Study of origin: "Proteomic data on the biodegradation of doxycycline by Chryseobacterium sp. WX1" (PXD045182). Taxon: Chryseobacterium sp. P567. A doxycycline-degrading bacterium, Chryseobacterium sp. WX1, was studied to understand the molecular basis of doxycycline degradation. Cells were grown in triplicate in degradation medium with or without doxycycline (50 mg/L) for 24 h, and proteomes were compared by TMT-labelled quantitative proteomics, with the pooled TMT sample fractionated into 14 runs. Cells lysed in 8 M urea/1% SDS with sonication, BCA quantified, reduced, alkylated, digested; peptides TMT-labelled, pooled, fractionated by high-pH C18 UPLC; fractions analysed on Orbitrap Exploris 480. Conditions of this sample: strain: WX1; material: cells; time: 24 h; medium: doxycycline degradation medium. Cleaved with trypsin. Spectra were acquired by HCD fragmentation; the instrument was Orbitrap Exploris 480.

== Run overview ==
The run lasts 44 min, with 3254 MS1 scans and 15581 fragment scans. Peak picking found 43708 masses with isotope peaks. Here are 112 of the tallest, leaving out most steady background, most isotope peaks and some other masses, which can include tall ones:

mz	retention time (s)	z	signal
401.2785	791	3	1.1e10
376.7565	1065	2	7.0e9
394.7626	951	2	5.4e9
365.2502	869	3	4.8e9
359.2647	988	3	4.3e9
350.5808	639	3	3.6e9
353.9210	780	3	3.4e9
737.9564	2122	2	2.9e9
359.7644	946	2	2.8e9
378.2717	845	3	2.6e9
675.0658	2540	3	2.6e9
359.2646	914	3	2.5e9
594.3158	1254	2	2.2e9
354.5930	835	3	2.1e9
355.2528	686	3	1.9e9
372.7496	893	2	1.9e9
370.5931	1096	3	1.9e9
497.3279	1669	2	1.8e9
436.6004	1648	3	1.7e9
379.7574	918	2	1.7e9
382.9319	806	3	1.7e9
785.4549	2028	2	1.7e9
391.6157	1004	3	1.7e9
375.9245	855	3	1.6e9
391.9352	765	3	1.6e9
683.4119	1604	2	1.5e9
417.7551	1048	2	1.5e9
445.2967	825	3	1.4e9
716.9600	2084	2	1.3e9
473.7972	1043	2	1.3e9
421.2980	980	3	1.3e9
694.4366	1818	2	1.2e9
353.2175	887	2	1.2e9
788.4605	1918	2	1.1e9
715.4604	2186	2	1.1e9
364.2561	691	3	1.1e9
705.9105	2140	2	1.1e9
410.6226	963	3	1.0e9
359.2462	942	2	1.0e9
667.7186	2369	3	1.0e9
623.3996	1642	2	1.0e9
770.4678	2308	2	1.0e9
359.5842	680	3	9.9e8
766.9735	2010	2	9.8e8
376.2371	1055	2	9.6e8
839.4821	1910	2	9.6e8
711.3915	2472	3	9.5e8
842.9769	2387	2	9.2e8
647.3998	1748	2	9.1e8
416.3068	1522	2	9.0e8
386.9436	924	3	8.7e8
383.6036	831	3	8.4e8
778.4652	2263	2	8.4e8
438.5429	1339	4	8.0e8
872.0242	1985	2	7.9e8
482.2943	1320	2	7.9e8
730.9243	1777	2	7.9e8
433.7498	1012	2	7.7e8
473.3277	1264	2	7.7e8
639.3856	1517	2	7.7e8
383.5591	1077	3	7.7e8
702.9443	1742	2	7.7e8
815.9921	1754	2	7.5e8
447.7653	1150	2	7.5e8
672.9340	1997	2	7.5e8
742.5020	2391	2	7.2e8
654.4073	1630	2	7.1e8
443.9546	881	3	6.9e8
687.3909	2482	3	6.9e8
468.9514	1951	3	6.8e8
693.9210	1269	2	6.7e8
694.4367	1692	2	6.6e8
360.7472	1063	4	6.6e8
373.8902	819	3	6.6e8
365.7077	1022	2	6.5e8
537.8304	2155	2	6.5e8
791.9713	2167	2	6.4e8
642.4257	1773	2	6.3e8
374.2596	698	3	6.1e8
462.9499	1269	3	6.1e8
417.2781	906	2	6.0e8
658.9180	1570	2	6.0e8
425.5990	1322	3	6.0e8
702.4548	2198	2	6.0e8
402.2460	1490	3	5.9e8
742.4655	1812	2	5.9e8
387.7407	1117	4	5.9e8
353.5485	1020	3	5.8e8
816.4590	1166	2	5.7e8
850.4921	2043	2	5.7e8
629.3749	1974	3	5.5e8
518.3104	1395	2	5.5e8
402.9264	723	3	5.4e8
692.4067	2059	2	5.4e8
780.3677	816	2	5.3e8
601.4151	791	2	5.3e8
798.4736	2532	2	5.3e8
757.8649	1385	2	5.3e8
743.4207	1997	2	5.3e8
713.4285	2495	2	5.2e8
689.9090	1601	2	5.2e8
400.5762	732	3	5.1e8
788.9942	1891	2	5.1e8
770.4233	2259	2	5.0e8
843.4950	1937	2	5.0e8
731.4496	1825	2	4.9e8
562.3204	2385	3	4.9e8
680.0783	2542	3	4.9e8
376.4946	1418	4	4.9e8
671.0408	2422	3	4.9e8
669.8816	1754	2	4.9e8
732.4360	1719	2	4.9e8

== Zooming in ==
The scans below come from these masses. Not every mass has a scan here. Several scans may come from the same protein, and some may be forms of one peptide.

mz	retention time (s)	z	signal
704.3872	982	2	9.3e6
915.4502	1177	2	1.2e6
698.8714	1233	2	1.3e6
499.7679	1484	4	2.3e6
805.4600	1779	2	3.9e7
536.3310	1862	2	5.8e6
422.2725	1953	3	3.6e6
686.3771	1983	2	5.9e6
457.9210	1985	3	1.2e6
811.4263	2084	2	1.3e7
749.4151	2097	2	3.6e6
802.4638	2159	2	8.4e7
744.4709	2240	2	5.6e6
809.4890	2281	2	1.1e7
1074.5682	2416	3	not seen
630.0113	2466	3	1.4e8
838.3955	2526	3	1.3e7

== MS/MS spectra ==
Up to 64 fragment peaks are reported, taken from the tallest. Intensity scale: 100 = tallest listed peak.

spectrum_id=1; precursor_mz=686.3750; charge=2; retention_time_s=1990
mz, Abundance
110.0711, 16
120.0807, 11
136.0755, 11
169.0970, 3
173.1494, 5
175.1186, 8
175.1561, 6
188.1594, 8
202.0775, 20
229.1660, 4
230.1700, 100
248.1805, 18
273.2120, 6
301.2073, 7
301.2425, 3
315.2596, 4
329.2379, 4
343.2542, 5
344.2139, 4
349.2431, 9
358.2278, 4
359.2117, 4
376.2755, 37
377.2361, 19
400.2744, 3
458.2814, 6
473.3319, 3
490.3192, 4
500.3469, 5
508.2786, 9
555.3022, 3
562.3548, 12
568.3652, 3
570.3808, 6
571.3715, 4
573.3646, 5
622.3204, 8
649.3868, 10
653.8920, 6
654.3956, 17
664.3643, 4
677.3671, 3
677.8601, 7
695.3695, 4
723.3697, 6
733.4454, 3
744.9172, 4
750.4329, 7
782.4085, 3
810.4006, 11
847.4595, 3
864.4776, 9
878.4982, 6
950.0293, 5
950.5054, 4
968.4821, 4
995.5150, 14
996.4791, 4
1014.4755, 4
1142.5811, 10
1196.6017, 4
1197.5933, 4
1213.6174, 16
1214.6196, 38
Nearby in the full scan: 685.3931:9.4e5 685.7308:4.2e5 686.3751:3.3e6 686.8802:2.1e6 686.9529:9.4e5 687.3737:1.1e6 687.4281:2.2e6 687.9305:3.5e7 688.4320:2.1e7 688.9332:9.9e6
Fragment matches:
y1	376.2755
y2	562.3548
y3	649.3868
y4	750.4329
y5	864.4776
y6	995.5150
b1	377.2361
b2	508.2786
b3	622.3204
b4	723.3697
b5	810.4006
b6	996.4791
a1	349.2431
a4	695.3695
a5	782.4085
a6	968.4821
p-H2O++	677.3671
p-NH3++	677.8601
immonium F	120.0807
whole tag	230.1700
What it could be:
* [+229.1629]-FMNTSWK[+229.1629]	0.99
Protein: Uncharacterized protein (EG352_15865, A0AAD0YXI4, Chryseobacterium indologenes)

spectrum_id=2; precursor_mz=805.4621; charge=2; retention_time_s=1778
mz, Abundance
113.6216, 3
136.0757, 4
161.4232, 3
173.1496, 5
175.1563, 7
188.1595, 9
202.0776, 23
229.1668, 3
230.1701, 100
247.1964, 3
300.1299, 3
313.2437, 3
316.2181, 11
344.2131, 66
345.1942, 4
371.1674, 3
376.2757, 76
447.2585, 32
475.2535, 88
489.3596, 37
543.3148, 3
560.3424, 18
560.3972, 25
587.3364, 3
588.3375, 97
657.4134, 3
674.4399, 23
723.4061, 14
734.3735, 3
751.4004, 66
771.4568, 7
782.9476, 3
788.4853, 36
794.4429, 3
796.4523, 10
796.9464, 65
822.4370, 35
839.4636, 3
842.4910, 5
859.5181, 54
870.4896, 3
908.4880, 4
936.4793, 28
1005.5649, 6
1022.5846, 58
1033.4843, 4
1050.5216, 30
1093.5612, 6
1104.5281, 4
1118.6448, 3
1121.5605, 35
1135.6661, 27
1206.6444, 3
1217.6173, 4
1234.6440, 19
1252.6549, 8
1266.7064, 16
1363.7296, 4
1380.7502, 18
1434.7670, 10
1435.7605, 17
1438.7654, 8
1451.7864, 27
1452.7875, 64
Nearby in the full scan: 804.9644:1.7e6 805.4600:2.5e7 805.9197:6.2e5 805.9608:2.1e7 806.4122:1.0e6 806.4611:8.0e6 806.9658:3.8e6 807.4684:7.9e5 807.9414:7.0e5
Fragment matches:
y1	376.2757
y2	489.3596
y3	560.3972
y4	674.4399
y5	788.4853
y6	859.5181
y7	1022.5846
y8	1135.6661
y9	1266.7064
b1	344.2131
b2	475.2535
b3	588.3375
b4	751.4004
b5	822.4370
b6	936.4793
b7	1050.5216
b8	1121.5605
b9	1234.6440
y4-NH3	657.4134
y5-NH3	771.4568
y6-NH3	842.4910
y7-NH3	1005.5649
y8-NH3	1118.6448
b4-NH3	734.3735
b8-NH3	1104.5281
b9-NH3	1217.6173
a1	316.2181
a2	447.2585
a3	560.3424
a4	723.4061
a5	794.4429
a6	908.4880
a8	1093.5612
a9	1206.6444
p-H2O++	796.4523
p-NH3++	796.9464
ANN internal	300.1299
ANNA internal	371.1674
immonium Y	136.0757
whole tag	230.1701
What it could be:
* [+229.1629]-NMLYANNALK[+229.1629]	0.99
Protein: Uncharacterized protein (EG352_15865, A0AAD0YXI4, Chryseobacterium indologenes)

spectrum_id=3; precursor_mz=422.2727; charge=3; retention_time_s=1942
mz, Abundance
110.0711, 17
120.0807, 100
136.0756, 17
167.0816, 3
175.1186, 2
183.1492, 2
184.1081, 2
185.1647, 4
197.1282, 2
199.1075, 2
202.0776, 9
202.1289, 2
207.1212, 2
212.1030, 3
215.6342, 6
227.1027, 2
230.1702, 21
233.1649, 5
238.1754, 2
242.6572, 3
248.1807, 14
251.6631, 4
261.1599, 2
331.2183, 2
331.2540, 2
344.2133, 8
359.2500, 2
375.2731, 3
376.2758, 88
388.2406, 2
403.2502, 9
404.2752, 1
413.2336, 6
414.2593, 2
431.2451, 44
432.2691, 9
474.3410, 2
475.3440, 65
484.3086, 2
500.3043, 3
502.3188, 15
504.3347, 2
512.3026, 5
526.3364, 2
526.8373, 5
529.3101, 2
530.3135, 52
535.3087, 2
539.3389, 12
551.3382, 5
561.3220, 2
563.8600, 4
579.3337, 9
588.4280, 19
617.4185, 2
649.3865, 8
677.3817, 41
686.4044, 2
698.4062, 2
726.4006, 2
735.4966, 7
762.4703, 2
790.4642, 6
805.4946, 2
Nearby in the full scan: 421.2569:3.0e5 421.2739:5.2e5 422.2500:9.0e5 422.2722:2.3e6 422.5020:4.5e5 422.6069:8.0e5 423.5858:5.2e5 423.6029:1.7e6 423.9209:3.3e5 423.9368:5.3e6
Fragment matches:
y1	376.2758
y2	475.3440
y2++	238.1754
y3	588.4280
y4	735.4966
b1	344.2133
b2	431.2451
b3	530.3135
b4	677.3817
b5	790.4642
y1-NH3	359.2500
b2-H2O	413.2336
b3-H2O	512.3026
a2	403.2502
a3	502.3188
a4	649.3865
a5	762.4703
FI-CO internal	233.1649
FI internal	261.1599
immonium F	120.0807
whole tag	230.1702
What it could be:
* [+229.1629]-NSVFIVK[+229.1629]	0.90
Protein: DUF4252 domain-containing protein (EU348_13865, A0A411DPH7, Chryseobacterium indologenes)

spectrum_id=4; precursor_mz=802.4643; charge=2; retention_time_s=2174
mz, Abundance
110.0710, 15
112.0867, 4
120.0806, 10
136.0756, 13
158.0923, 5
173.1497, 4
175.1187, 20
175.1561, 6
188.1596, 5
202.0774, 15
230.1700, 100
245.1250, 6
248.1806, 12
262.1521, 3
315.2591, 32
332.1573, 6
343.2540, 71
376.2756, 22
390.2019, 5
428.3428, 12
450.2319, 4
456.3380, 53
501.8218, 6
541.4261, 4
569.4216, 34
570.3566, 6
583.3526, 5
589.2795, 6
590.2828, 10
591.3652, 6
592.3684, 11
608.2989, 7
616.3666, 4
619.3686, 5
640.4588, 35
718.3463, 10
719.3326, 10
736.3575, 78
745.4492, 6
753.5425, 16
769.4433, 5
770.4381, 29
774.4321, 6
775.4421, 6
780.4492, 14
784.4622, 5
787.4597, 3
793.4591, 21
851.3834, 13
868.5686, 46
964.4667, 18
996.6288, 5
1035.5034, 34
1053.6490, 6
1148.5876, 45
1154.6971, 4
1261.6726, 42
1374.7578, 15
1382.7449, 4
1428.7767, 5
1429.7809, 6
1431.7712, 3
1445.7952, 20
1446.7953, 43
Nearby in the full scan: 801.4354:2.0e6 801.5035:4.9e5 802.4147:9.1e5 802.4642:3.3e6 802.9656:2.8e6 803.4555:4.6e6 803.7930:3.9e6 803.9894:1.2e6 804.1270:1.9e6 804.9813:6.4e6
Fragment matches:
y1	175.1187
y2	262.1521
y4	450.2319
y6	608.2989
y7	736.3575
y8	851.3834
y9	964.4667
y10	1035.5034
y11	1148.5876
y12	1261.6726
b1	343.2540
b2	456.3380
b3	569.4216
b4	640.4588
b5	753.5425
b6	868.5686
b7	996.6288
b8	1053.6490
b9	1154.6971
y1-NH3	158.0923
y2-NH3	245.1250
y3-NH3	332.1573
y6-H2O	590.2828
y7-H2O	718.3463
y7-NH3	719.3326
a1	315.2591
a2	428.3428
a3	541.4261
p-H2O++	793.4591
immonium R-NH3	112.0867
whole tag	230.1700
What it could be:
* [+229.1629]-LILALDQGTTSSR	0.99
Protein: Glycerol kinase (glpK, A0A411DNH5, Chryseobacterium indologenes)

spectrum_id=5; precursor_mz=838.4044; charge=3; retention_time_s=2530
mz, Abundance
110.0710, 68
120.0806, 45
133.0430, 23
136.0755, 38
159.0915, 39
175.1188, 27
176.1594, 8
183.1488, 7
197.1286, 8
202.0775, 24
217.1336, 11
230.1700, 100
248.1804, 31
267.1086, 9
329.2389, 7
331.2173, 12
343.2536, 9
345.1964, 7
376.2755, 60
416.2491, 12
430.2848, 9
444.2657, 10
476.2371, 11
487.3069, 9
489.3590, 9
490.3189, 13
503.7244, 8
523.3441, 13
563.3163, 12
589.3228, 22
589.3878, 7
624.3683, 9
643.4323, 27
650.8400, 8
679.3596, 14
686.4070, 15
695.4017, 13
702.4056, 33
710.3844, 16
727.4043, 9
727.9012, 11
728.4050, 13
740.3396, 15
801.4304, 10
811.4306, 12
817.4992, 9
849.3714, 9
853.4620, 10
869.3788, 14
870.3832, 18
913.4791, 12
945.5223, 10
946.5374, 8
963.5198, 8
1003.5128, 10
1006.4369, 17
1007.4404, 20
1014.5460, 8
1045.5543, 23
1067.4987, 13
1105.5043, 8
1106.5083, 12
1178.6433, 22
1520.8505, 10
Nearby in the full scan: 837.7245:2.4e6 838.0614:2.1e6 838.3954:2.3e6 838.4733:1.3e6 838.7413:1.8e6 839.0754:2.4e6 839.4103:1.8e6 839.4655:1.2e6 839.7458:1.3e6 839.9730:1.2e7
Fragment matches:
y1	175.1188
y6	740.3396
y7	869.3788
y8	1006.4369
y8++	503.7244
y9	1105.5043
b1	345.1964
b2	476.2371
b3	589.3228
b4	702.4056
b6	1003.5128
immonium H	110.0710
immonium F	120.0806
immonium C(cam)	133.0430
immonium W	159.0915
whole tag	230.1700
y7 13C	870.3832
y8 13C	1007.4404
y9 13C	1106.5083
What it could be:
* [+229.1629]-DMILWDGSC[+57.0215]VVHEAFSMER with an M+2 precursor	0.90
Protein: Quinolinate synthase (nadA, A0A3G5Z0E3, Chryseobacterium indologenes)

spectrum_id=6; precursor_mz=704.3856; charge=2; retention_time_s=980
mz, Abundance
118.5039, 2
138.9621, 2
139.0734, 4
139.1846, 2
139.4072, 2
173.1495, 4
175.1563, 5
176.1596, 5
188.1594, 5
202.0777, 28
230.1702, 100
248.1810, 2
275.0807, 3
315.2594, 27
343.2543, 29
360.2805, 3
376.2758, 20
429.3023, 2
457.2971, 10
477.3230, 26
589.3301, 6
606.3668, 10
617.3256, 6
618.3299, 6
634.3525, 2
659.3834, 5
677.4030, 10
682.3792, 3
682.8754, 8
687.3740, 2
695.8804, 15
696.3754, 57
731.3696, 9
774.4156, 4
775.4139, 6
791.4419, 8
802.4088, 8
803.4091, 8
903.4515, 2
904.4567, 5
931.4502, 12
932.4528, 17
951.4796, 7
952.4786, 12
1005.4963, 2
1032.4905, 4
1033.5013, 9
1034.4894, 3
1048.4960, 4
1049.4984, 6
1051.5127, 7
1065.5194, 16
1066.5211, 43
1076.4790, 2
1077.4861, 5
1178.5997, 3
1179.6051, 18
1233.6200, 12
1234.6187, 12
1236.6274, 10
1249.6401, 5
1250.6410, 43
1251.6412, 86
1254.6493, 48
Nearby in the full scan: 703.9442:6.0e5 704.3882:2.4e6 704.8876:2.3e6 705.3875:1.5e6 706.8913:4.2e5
Fragment matches:
y1	376.2758
y2	477.3230
y3	606.3668
y4	677.4030
y5	791.4419
y6	951.4796
y7	1065.5194
b1	343.2543
b2	457.2971
b3	617.3256
b4	731.3696
b5	802.4088
b6	931.4502
b7	1032.4905
y5-NH3	774.4156
y7-NH3	1048.4960
a1	315.2594
a2	429.3023
a3	589.3301
a6	903.4515
p-NH3++	695.8804
whole tag	230.1702
What it could be:
* [+229.1629]-INC[+57.0215]NAETK[+229.1629]	0.99
Protein: Quinolinate synthase (nadA, A0A3G5Z0E3, Chryseobacterium indologenes)

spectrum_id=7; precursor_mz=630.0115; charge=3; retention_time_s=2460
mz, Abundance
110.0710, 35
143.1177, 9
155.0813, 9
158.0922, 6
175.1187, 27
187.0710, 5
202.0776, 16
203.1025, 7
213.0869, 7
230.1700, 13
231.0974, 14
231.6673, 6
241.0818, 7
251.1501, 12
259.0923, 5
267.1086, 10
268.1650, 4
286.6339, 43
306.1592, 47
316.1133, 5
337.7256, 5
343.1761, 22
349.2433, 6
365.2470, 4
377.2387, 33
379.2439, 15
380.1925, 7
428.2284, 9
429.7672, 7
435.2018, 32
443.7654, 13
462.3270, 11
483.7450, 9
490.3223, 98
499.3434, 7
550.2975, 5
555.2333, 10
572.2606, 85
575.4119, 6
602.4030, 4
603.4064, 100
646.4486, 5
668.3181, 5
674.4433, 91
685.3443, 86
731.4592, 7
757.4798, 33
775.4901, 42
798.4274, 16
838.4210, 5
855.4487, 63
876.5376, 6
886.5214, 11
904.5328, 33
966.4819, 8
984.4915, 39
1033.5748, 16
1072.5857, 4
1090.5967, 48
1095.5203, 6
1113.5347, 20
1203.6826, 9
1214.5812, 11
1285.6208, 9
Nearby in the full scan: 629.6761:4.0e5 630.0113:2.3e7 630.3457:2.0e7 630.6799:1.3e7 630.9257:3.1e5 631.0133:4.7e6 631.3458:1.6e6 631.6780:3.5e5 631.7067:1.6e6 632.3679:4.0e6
Fragment matches:
y1	175.1187
y2	306.1592
y3	435.2018
y4	572.2606
y4++	286.6339
y5	685.3443
y5++	343.1761
y6	798.4274
y7	855.4487
y7++	428.2284
y8	984.4915
y9	1113.5347
y10	1214.5812
y11	1285.6208
b1	377.2387
b2	490.3223
b3	603.4064
b4	674.4433
b5	775.4901
b6	904.5328
b7	1033.5748
b8	1090.5967
b9	1203.6826
y1-NH3	158.0922
y4-NH3	555.2333
y5-NH3	668.3181
y7-NH3	838.4210
y8-H2O	966.4819
y8-H2O++	483.7450
y9-H2O	1095.5203
b5-H2O	757.4798
b6-H2O	886.5214
b8-H2O	1072.5857
a1	349.2433
a2	462.3270
a3	575.4119
a4	646.4486
a6	876.5376
EG internal	187.0710
TE-CO internal	203.1025
TE-H2O internal	213.0869
TE internal	231.0974
EE-H2O internal	241.0818
LH internal	251.1501
EE internal	259.0923
HE internal	267.1086
EEG internal	316.1133
LHE internal	380.1925
immonium H	110.0710
whole tag	230.1700
What it could be:
* [+229.1629]-FIIATEEGILHEMR	0.99
Protein: Quinolinate synthase (nadA, A0A3G5Z0E3, Chryseobacterium indologenes)

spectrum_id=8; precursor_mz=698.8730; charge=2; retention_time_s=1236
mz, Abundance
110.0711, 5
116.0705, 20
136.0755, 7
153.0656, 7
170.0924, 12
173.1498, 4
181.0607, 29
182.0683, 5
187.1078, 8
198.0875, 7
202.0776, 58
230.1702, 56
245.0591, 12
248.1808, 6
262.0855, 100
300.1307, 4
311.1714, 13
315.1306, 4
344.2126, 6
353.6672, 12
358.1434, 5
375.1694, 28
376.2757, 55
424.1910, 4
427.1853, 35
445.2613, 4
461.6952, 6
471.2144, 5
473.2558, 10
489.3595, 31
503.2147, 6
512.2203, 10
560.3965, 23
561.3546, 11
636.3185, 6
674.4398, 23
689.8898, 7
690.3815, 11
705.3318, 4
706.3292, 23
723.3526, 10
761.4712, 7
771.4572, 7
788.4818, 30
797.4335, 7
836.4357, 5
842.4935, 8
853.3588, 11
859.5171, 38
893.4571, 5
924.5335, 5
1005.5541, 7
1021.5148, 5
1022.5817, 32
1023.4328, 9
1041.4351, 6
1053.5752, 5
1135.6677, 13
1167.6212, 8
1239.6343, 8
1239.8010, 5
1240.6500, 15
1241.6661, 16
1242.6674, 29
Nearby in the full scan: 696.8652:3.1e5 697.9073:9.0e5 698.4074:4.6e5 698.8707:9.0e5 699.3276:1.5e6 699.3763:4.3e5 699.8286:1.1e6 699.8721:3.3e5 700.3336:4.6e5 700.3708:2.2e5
Relative to scan 2, the neutral mass is about 213.18 Da lighter. Recurring here: that scan's y1, y2, y3, y4, y5, y6, y7 and y8. Shifted by that mass: scan 2's b3 to 375.1694.
Fragment matches:
y1	376.2757
y2	489.3595
y3	560.3965
y4	674.4398
y5	788.4818
y6	859.5171
y7	1022.5817
y8	1135.6677
b2	262.0855
b3	375.1694
y5-NH3	771.4572
y6-NH3	842.4935
y7-NH3	1005.5541
b2-CH4SO	198.0875
b2-NH3	245.0591
b3-CH4SO	311.1714
b3-NH3	358.1434
ANN internal	300.1307
M[+15.9949]LY internal	424.1910
immonium Y	136.0755
whole tag	230.1702
What it could be:
* NM[+15.9949]LYANNALK[+229.1629]	0.99
Protein: Uncharacterized protein (EG352_15865, A0AAD0YXI4, Chryseobacterium indologenes)

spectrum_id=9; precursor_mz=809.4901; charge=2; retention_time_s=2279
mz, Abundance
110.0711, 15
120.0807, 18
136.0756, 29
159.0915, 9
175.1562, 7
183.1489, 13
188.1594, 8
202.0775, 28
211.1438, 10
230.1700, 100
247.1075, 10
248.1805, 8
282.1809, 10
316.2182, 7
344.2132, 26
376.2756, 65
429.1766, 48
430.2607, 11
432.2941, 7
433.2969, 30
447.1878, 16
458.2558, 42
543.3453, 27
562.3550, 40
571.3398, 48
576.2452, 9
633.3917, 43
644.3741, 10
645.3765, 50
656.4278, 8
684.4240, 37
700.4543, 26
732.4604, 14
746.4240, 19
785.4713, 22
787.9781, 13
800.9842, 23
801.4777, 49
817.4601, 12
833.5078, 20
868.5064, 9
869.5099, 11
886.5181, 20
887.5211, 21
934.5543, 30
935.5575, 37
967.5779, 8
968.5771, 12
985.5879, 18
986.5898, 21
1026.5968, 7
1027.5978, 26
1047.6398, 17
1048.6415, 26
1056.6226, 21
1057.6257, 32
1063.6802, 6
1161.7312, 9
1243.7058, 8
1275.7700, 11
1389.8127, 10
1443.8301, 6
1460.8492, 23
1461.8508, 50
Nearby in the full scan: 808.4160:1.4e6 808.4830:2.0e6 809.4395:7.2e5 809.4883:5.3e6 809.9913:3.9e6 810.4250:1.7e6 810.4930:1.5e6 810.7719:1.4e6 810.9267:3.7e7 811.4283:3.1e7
Fragment matches:
y1	376.2756
y2	562.3550
y3	633.3917
y4	732.4604
y5	833.5078
y6	934.5543
y7	1047.6398
b1	344.2132
b2	458.2558
b3	571.3398
b4	684.4240
b5	785.4713
b6	886.5181
b7	985.5879
b8	1056.6226
b6-H2O	868.5064
b7-H2O	967.5779
a1	316.2182
a2	430.2607
a3	543.3453
a4	656.4278
p-NH3++	800.9842
immonium W	159.0915
whole tag	230.1700
b6 13C	887.5211
b7 13C	986.5898
What it could be:
* [+229.1629]-NNLLTTVAWK[+229.1629]	0.99
Protein: Glycerol kinase (glpK, A0A411DNH5, Chryseobacterium indologenes)

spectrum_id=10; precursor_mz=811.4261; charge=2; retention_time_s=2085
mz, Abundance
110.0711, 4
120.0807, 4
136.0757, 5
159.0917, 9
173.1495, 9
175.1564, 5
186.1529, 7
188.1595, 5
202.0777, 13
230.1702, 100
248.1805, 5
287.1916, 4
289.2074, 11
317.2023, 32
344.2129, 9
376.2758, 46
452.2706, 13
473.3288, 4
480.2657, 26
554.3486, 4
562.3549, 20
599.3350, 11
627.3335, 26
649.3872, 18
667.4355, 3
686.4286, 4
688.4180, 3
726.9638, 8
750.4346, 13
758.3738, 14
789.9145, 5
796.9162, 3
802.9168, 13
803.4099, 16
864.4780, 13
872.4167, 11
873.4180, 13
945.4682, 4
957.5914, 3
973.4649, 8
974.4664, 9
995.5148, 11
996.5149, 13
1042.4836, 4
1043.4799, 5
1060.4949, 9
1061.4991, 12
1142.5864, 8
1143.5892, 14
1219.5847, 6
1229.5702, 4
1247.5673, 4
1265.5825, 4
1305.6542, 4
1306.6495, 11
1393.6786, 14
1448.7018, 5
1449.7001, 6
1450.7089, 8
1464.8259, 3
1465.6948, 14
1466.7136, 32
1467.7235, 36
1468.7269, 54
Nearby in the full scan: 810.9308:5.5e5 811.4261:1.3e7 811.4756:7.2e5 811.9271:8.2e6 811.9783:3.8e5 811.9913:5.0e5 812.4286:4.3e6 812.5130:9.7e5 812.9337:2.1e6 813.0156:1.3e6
Relative to scan 1, this peptide measures about 250.10 Da heavier. Recurring here: that scan's y1, y2, y3, y4, y5 and y6. Shifted by that mass: that scan's b1 to 627.3335 (b3 here), b2 to 758.3738 (b4 here), b3 to 872.4167 (b5 here), b4 to 973.4649 (b6 here), b5 to 1060.4949 (b7 here).
Fragment matches:
y1	376.2758
y2	562.3549
y3	649.3872
y4	750.4346
y5	864.4780
y6	995.5148
y7	1142.5864
y8	1305.6542
b1	317.2023
b2	480.2657
b3	627.3335
b4	758.3738
b5	872.4167
b6	973.4649
b7	1060.4949
b7-H2O	1042.4836
b7-NH3	1043.4799
a1	289.2074
a2	452.2706
a3	599.3350
a6	945.4682
p-NH3++	802.9168
immonium F	120.0807
immonium Y	136.0757
immonium W	159.0917
whole tag	230.1702
b6 13C	974.4664
y6 13C	996.5149
b7 13C	1061.4991
What it could be:
* [+229.1629]-SYFMNTSWK[+229.1629]	0.99
Protein: Uncharacterized protein (EG352_15865, A0AAD0YXI4, Chryseobacterium indologenes)

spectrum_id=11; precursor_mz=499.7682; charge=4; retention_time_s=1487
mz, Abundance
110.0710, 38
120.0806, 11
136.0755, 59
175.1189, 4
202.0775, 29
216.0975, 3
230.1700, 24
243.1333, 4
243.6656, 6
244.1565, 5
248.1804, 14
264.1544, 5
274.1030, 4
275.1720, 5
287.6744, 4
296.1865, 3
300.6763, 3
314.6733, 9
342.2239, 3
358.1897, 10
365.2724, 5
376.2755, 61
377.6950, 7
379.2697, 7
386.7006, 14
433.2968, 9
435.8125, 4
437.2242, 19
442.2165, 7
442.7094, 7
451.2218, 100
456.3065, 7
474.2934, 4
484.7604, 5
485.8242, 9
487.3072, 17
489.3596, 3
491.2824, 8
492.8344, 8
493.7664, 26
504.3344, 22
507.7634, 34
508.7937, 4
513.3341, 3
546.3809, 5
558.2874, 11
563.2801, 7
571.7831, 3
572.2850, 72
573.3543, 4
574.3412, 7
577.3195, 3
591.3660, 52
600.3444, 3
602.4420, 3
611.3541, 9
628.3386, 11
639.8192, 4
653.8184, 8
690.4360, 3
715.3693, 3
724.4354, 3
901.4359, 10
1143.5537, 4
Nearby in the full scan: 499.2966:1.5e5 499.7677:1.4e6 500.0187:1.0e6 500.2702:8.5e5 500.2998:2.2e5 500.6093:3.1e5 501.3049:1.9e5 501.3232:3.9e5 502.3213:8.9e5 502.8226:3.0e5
Fragment matches:
y1	376.2755
y2	504.3344
y3	591.3660
y3++	296.1865
y4	690.4360
b2	491.2824
b3	628.3386
b3++	314.6733
b4	715.3693
b4++	358.1897
b5++	386.7006
b6	901.4359
b6++	451.2218
b7++	507.7634
b8	1143.5537
b8++	572.2850
b9++	653.8184
y2-NH3	487.3072
y2-NH3++	244.1565
y3-H2O	573.3543
y3-NH3	574.3412
y3-NH3++	287.6744
b5-H2O++	377.6950
b6-H2O++	442.2165
b6-NH3++	442.7094
b8-H2O++	563.2801
a3	600.3444
SQ internal	216.0975
EI internal	243.1333
SGE internal	274.1030
immonium H	110.0710
immonium F	120.0806
immonium Y	136.0755
whole tag	230.1700
What it could be:
* [+229.1629]-FNHSGEIEYVSQK[+229.1629]	0.99
Protein: Glycerol kinase (glpK, A0A411DNH5, Chryseobacterium indologenes)

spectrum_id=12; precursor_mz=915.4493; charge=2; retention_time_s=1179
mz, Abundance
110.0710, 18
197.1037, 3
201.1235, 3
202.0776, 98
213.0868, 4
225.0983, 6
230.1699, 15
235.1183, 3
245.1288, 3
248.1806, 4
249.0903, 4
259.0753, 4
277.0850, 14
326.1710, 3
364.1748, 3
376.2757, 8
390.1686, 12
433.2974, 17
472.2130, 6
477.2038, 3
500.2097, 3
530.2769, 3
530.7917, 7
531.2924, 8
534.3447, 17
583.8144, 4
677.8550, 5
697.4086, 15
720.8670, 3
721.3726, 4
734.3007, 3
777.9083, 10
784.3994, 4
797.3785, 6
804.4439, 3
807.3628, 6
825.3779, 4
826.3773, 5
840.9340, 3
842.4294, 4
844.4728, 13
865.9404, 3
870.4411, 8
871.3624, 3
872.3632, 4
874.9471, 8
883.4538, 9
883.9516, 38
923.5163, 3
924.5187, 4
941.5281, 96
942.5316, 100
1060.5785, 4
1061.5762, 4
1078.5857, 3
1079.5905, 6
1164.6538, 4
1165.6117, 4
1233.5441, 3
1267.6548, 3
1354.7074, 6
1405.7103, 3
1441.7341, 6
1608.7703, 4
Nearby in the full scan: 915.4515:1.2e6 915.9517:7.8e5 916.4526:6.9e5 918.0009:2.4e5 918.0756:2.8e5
Fragment matches:
y1	376.2757
y2	433.2974
y3	534.3447
y4	697.4086
y5	844.4728
y6	941.5281
y7	1078.5857
y8	1165.6117
y11++	720.8670
b2	277.0850
b3	390.1686
b4	477.2038
y6-H2O	923.5163
y7-H2O	1060.5785
y7-H2O++	530.7917
b2-CH4SO	213.0868
b2-H2O	259.0753
b3-CH4SO	326.1710
b7-H2O	734.3007
b8-CH4SO	825.3779
b8-H2O	871.3624
a2	249.0903
p-CH4SO++	883.4538
immonium H	110.0710
whole tag	230.1699
y7-H2O++ 13C	531.2924
y11++ 13C	721.3726
y6 13C	942.5316
y7-H2O 13C	1061.5762
What it could be:
* M[+15.9949]EISSTSHPFYTGK[+229.1629]	0.99
Protein: Large ribosomal subunit protein bL31B (rpmE2, A0A1N7QWA3, Chryseobacterium gambrini)

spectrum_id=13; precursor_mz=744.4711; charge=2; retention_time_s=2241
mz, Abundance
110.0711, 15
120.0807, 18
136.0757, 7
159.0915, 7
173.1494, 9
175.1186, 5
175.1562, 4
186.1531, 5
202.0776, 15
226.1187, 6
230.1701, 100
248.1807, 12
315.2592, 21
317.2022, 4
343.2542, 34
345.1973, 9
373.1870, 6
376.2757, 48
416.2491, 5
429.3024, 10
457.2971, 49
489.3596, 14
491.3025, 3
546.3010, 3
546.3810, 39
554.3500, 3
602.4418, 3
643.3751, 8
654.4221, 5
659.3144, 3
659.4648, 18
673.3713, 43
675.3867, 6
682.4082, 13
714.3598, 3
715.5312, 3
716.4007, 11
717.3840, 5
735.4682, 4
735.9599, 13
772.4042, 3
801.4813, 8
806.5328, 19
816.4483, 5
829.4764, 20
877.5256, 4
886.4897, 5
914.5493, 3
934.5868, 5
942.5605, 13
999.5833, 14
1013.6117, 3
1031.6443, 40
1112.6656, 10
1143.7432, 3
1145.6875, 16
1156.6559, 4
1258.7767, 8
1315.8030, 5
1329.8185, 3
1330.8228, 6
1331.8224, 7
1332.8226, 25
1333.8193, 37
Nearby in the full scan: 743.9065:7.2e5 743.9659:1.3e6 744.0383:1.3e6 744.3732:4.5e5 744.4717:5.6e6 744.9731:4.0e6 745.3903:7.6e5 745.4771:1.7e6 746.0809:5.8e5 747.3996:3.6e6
Fragment matches:
y1	376.2757
y2	489.3596
y3	546.3810
y4	659.4648
y5	806.5328
y6	934.5868
y7	1031.6443
y8	1145.6875
b1	343.2542
b2	457.2971
b3	554.3500
b4	682.4082
b5	829.4764
b6	942.5605
b7	999.5833
b8	1112.6656
a1	315.2592
a2	429.3024
a5	801.4813
p-H2O++	735.4682
p-NH3++	735.9599
PQ internal	226.1187
PQF internal	373.1870
immonium F	120.0807
whole tag	230.1701
What it could be:
* [+229.1629]-LNPQFIGIK[+229.1629]	0.99
Protein: Transporter (EU348_12580, A0A411DNV3, Chryseobacterium indologenes)

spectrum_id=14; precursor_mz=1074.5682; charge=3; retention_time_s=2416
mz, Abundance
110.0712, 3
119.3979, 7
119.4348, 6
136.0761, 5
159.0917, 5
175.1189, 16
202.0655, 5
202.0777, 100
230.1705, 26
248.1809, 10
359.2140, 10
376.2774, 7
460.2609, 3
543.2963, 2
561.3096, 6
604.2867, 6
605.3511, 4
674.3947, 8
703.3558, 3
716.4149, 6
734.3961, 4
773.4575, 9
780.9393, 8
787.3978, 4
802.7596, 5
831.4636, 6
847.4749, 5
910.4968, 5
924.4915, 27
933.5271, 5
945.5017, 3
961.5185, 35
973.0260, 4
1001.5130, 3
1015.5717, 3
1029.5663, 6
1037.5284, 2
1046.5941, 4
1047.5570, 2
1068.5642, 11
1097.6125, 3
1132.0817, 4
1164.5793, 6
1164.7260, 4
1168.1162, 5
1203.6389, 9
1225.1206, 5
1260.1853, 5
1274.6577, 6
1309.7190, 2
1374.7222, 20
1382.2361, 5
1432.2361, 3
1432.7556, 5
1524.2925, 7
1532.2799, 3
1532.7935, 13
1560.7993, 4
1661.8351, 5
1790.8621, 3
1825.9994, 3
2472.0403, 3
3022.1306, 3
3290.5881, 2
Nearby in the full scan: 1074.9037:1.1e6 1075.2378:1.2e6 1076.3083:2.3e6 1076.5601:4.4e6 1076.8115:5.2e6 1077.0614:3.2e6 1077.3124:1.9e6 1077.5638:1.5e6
Fragment matches:
y1	175.1189
y4	604.2867
y5	703.3558
y8	1001.5130
y9	1164.5793
y11	1374.7222
y13	1560.7993
y14	1661.8351
y15	1790.8621
y17++	1132.0817
y18++	1225.1206
y19++	1274.6577
y22++	1432.2361
b1	359.2140
b2	460.2609
b3	561.3096
b4	674.3947
b5	773.4575
b8++	716.4149
b9++	780.9393
b10++	831.4636
b12++	924.4915
b13++	973.0260
b14++	1029.5663
b16++	1168.1162
b17++	1203.6389
b18++	1260.1853
b19++	1309.7190
b22++	1524.2925
b3-H2O	543.2963
p-H2O+++	1068.5642
immonium Y	136.0761
immonium W	159.0917
whole tag	230.1705
What it could be:
* [+229.1629]-ETTIVWDK[+229.1629]ETGEPIYNAIVWQDR	0.99
Protein: Glycerol kinase (glpK, A0A411DNH5, Chryseobacterium indologenes)

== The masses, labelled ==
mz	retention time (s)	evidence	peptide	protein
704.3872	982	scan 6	[+229.1629]-INC[+57.0215]NAETK[+229.1629]	nadA
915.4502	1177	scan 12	M[+15.9949]EISSTSHPFYTGK[+229.1629]	rpmE2
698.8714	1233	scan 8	NM[+15.9949]LYANNALK[+229.1629]	Uncharacterized protein (A0AAD0YXI4)
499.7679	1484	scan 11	[+229.1629]-FNHSGEIEYVSQK[+229.1629]	glpK
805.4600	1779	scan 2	[+229.1629]-NMLYANNALK[+229.1629]	Uncharacterized protein (A0AAD0YXI4)
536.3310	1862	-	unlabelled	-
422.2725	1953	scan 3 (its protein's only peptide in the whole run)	[+229.1629]-NSVFIVK[+229.1629]	DUF4252 domain-containing protein (A0A411DPH7) (rests on one peptide)
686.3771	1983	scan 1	[+229.1629]-FMNTSWK[+229.1629]	Uncharacterized protein (A0AAD0YXI4)
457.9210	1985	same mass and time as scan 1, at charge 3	[+229.1629]-FMNTSWK[+229.1629]	Uncharacterized protein (A0AAD0YXI4)
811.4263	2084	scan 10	[+229.1629]-SYFMNTSWK[+229.1629]	Uncharacterized protein (A0AAD0YXI4)
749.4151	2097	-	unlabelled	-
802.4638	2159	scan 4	[+229.1629]-LILALDQGTTSSR	glpK
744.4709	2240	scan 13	[+229.1629]-LNPQFIGIK[+229.1629]	Transporter (A0A411DNV3)
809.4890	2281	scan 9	[+229.1629]-NNLLTTVAWK[+229.1629]	glpK
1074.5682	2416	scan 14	[+229.1629]-ETTIVWDK[+229.1629]ETGEPIYNAIVWQDR	glpK
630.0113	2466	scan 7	[+229.1629]-FIIATEEGILHEMR	nadA
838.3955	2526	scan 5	[+229.1629]-DMILWDGSC[+57.0215]VVHEAFSMER with an M+2 precursor	nadA

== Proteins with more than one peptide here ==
- Scans 1, 2, 8 and 10: 3 peptides of Uncharacterized protein (EG352_15865, A0AAD0YXI4, Chryseobacterium indologenes). These scans cover residues 284-293 and 471-479 of its 563 residues.
- Scans 4, 9, 11 and 14: 4 peptides of Glycerol kinase (glpK, A0A411DNH5, Chryseobacterium indologenes). These scans cover residues 5-17, 21-33, 84-106 and 283-292 of its 498 residues.
- Scans 5, 6 and 7: 3 peptides of Quinolinate synthase (nadA, A0A3G5Z0E3, Chryseobacterium indologenes). These scans cover residues 139-146, 190-208 and 256-269 of its 339 residues.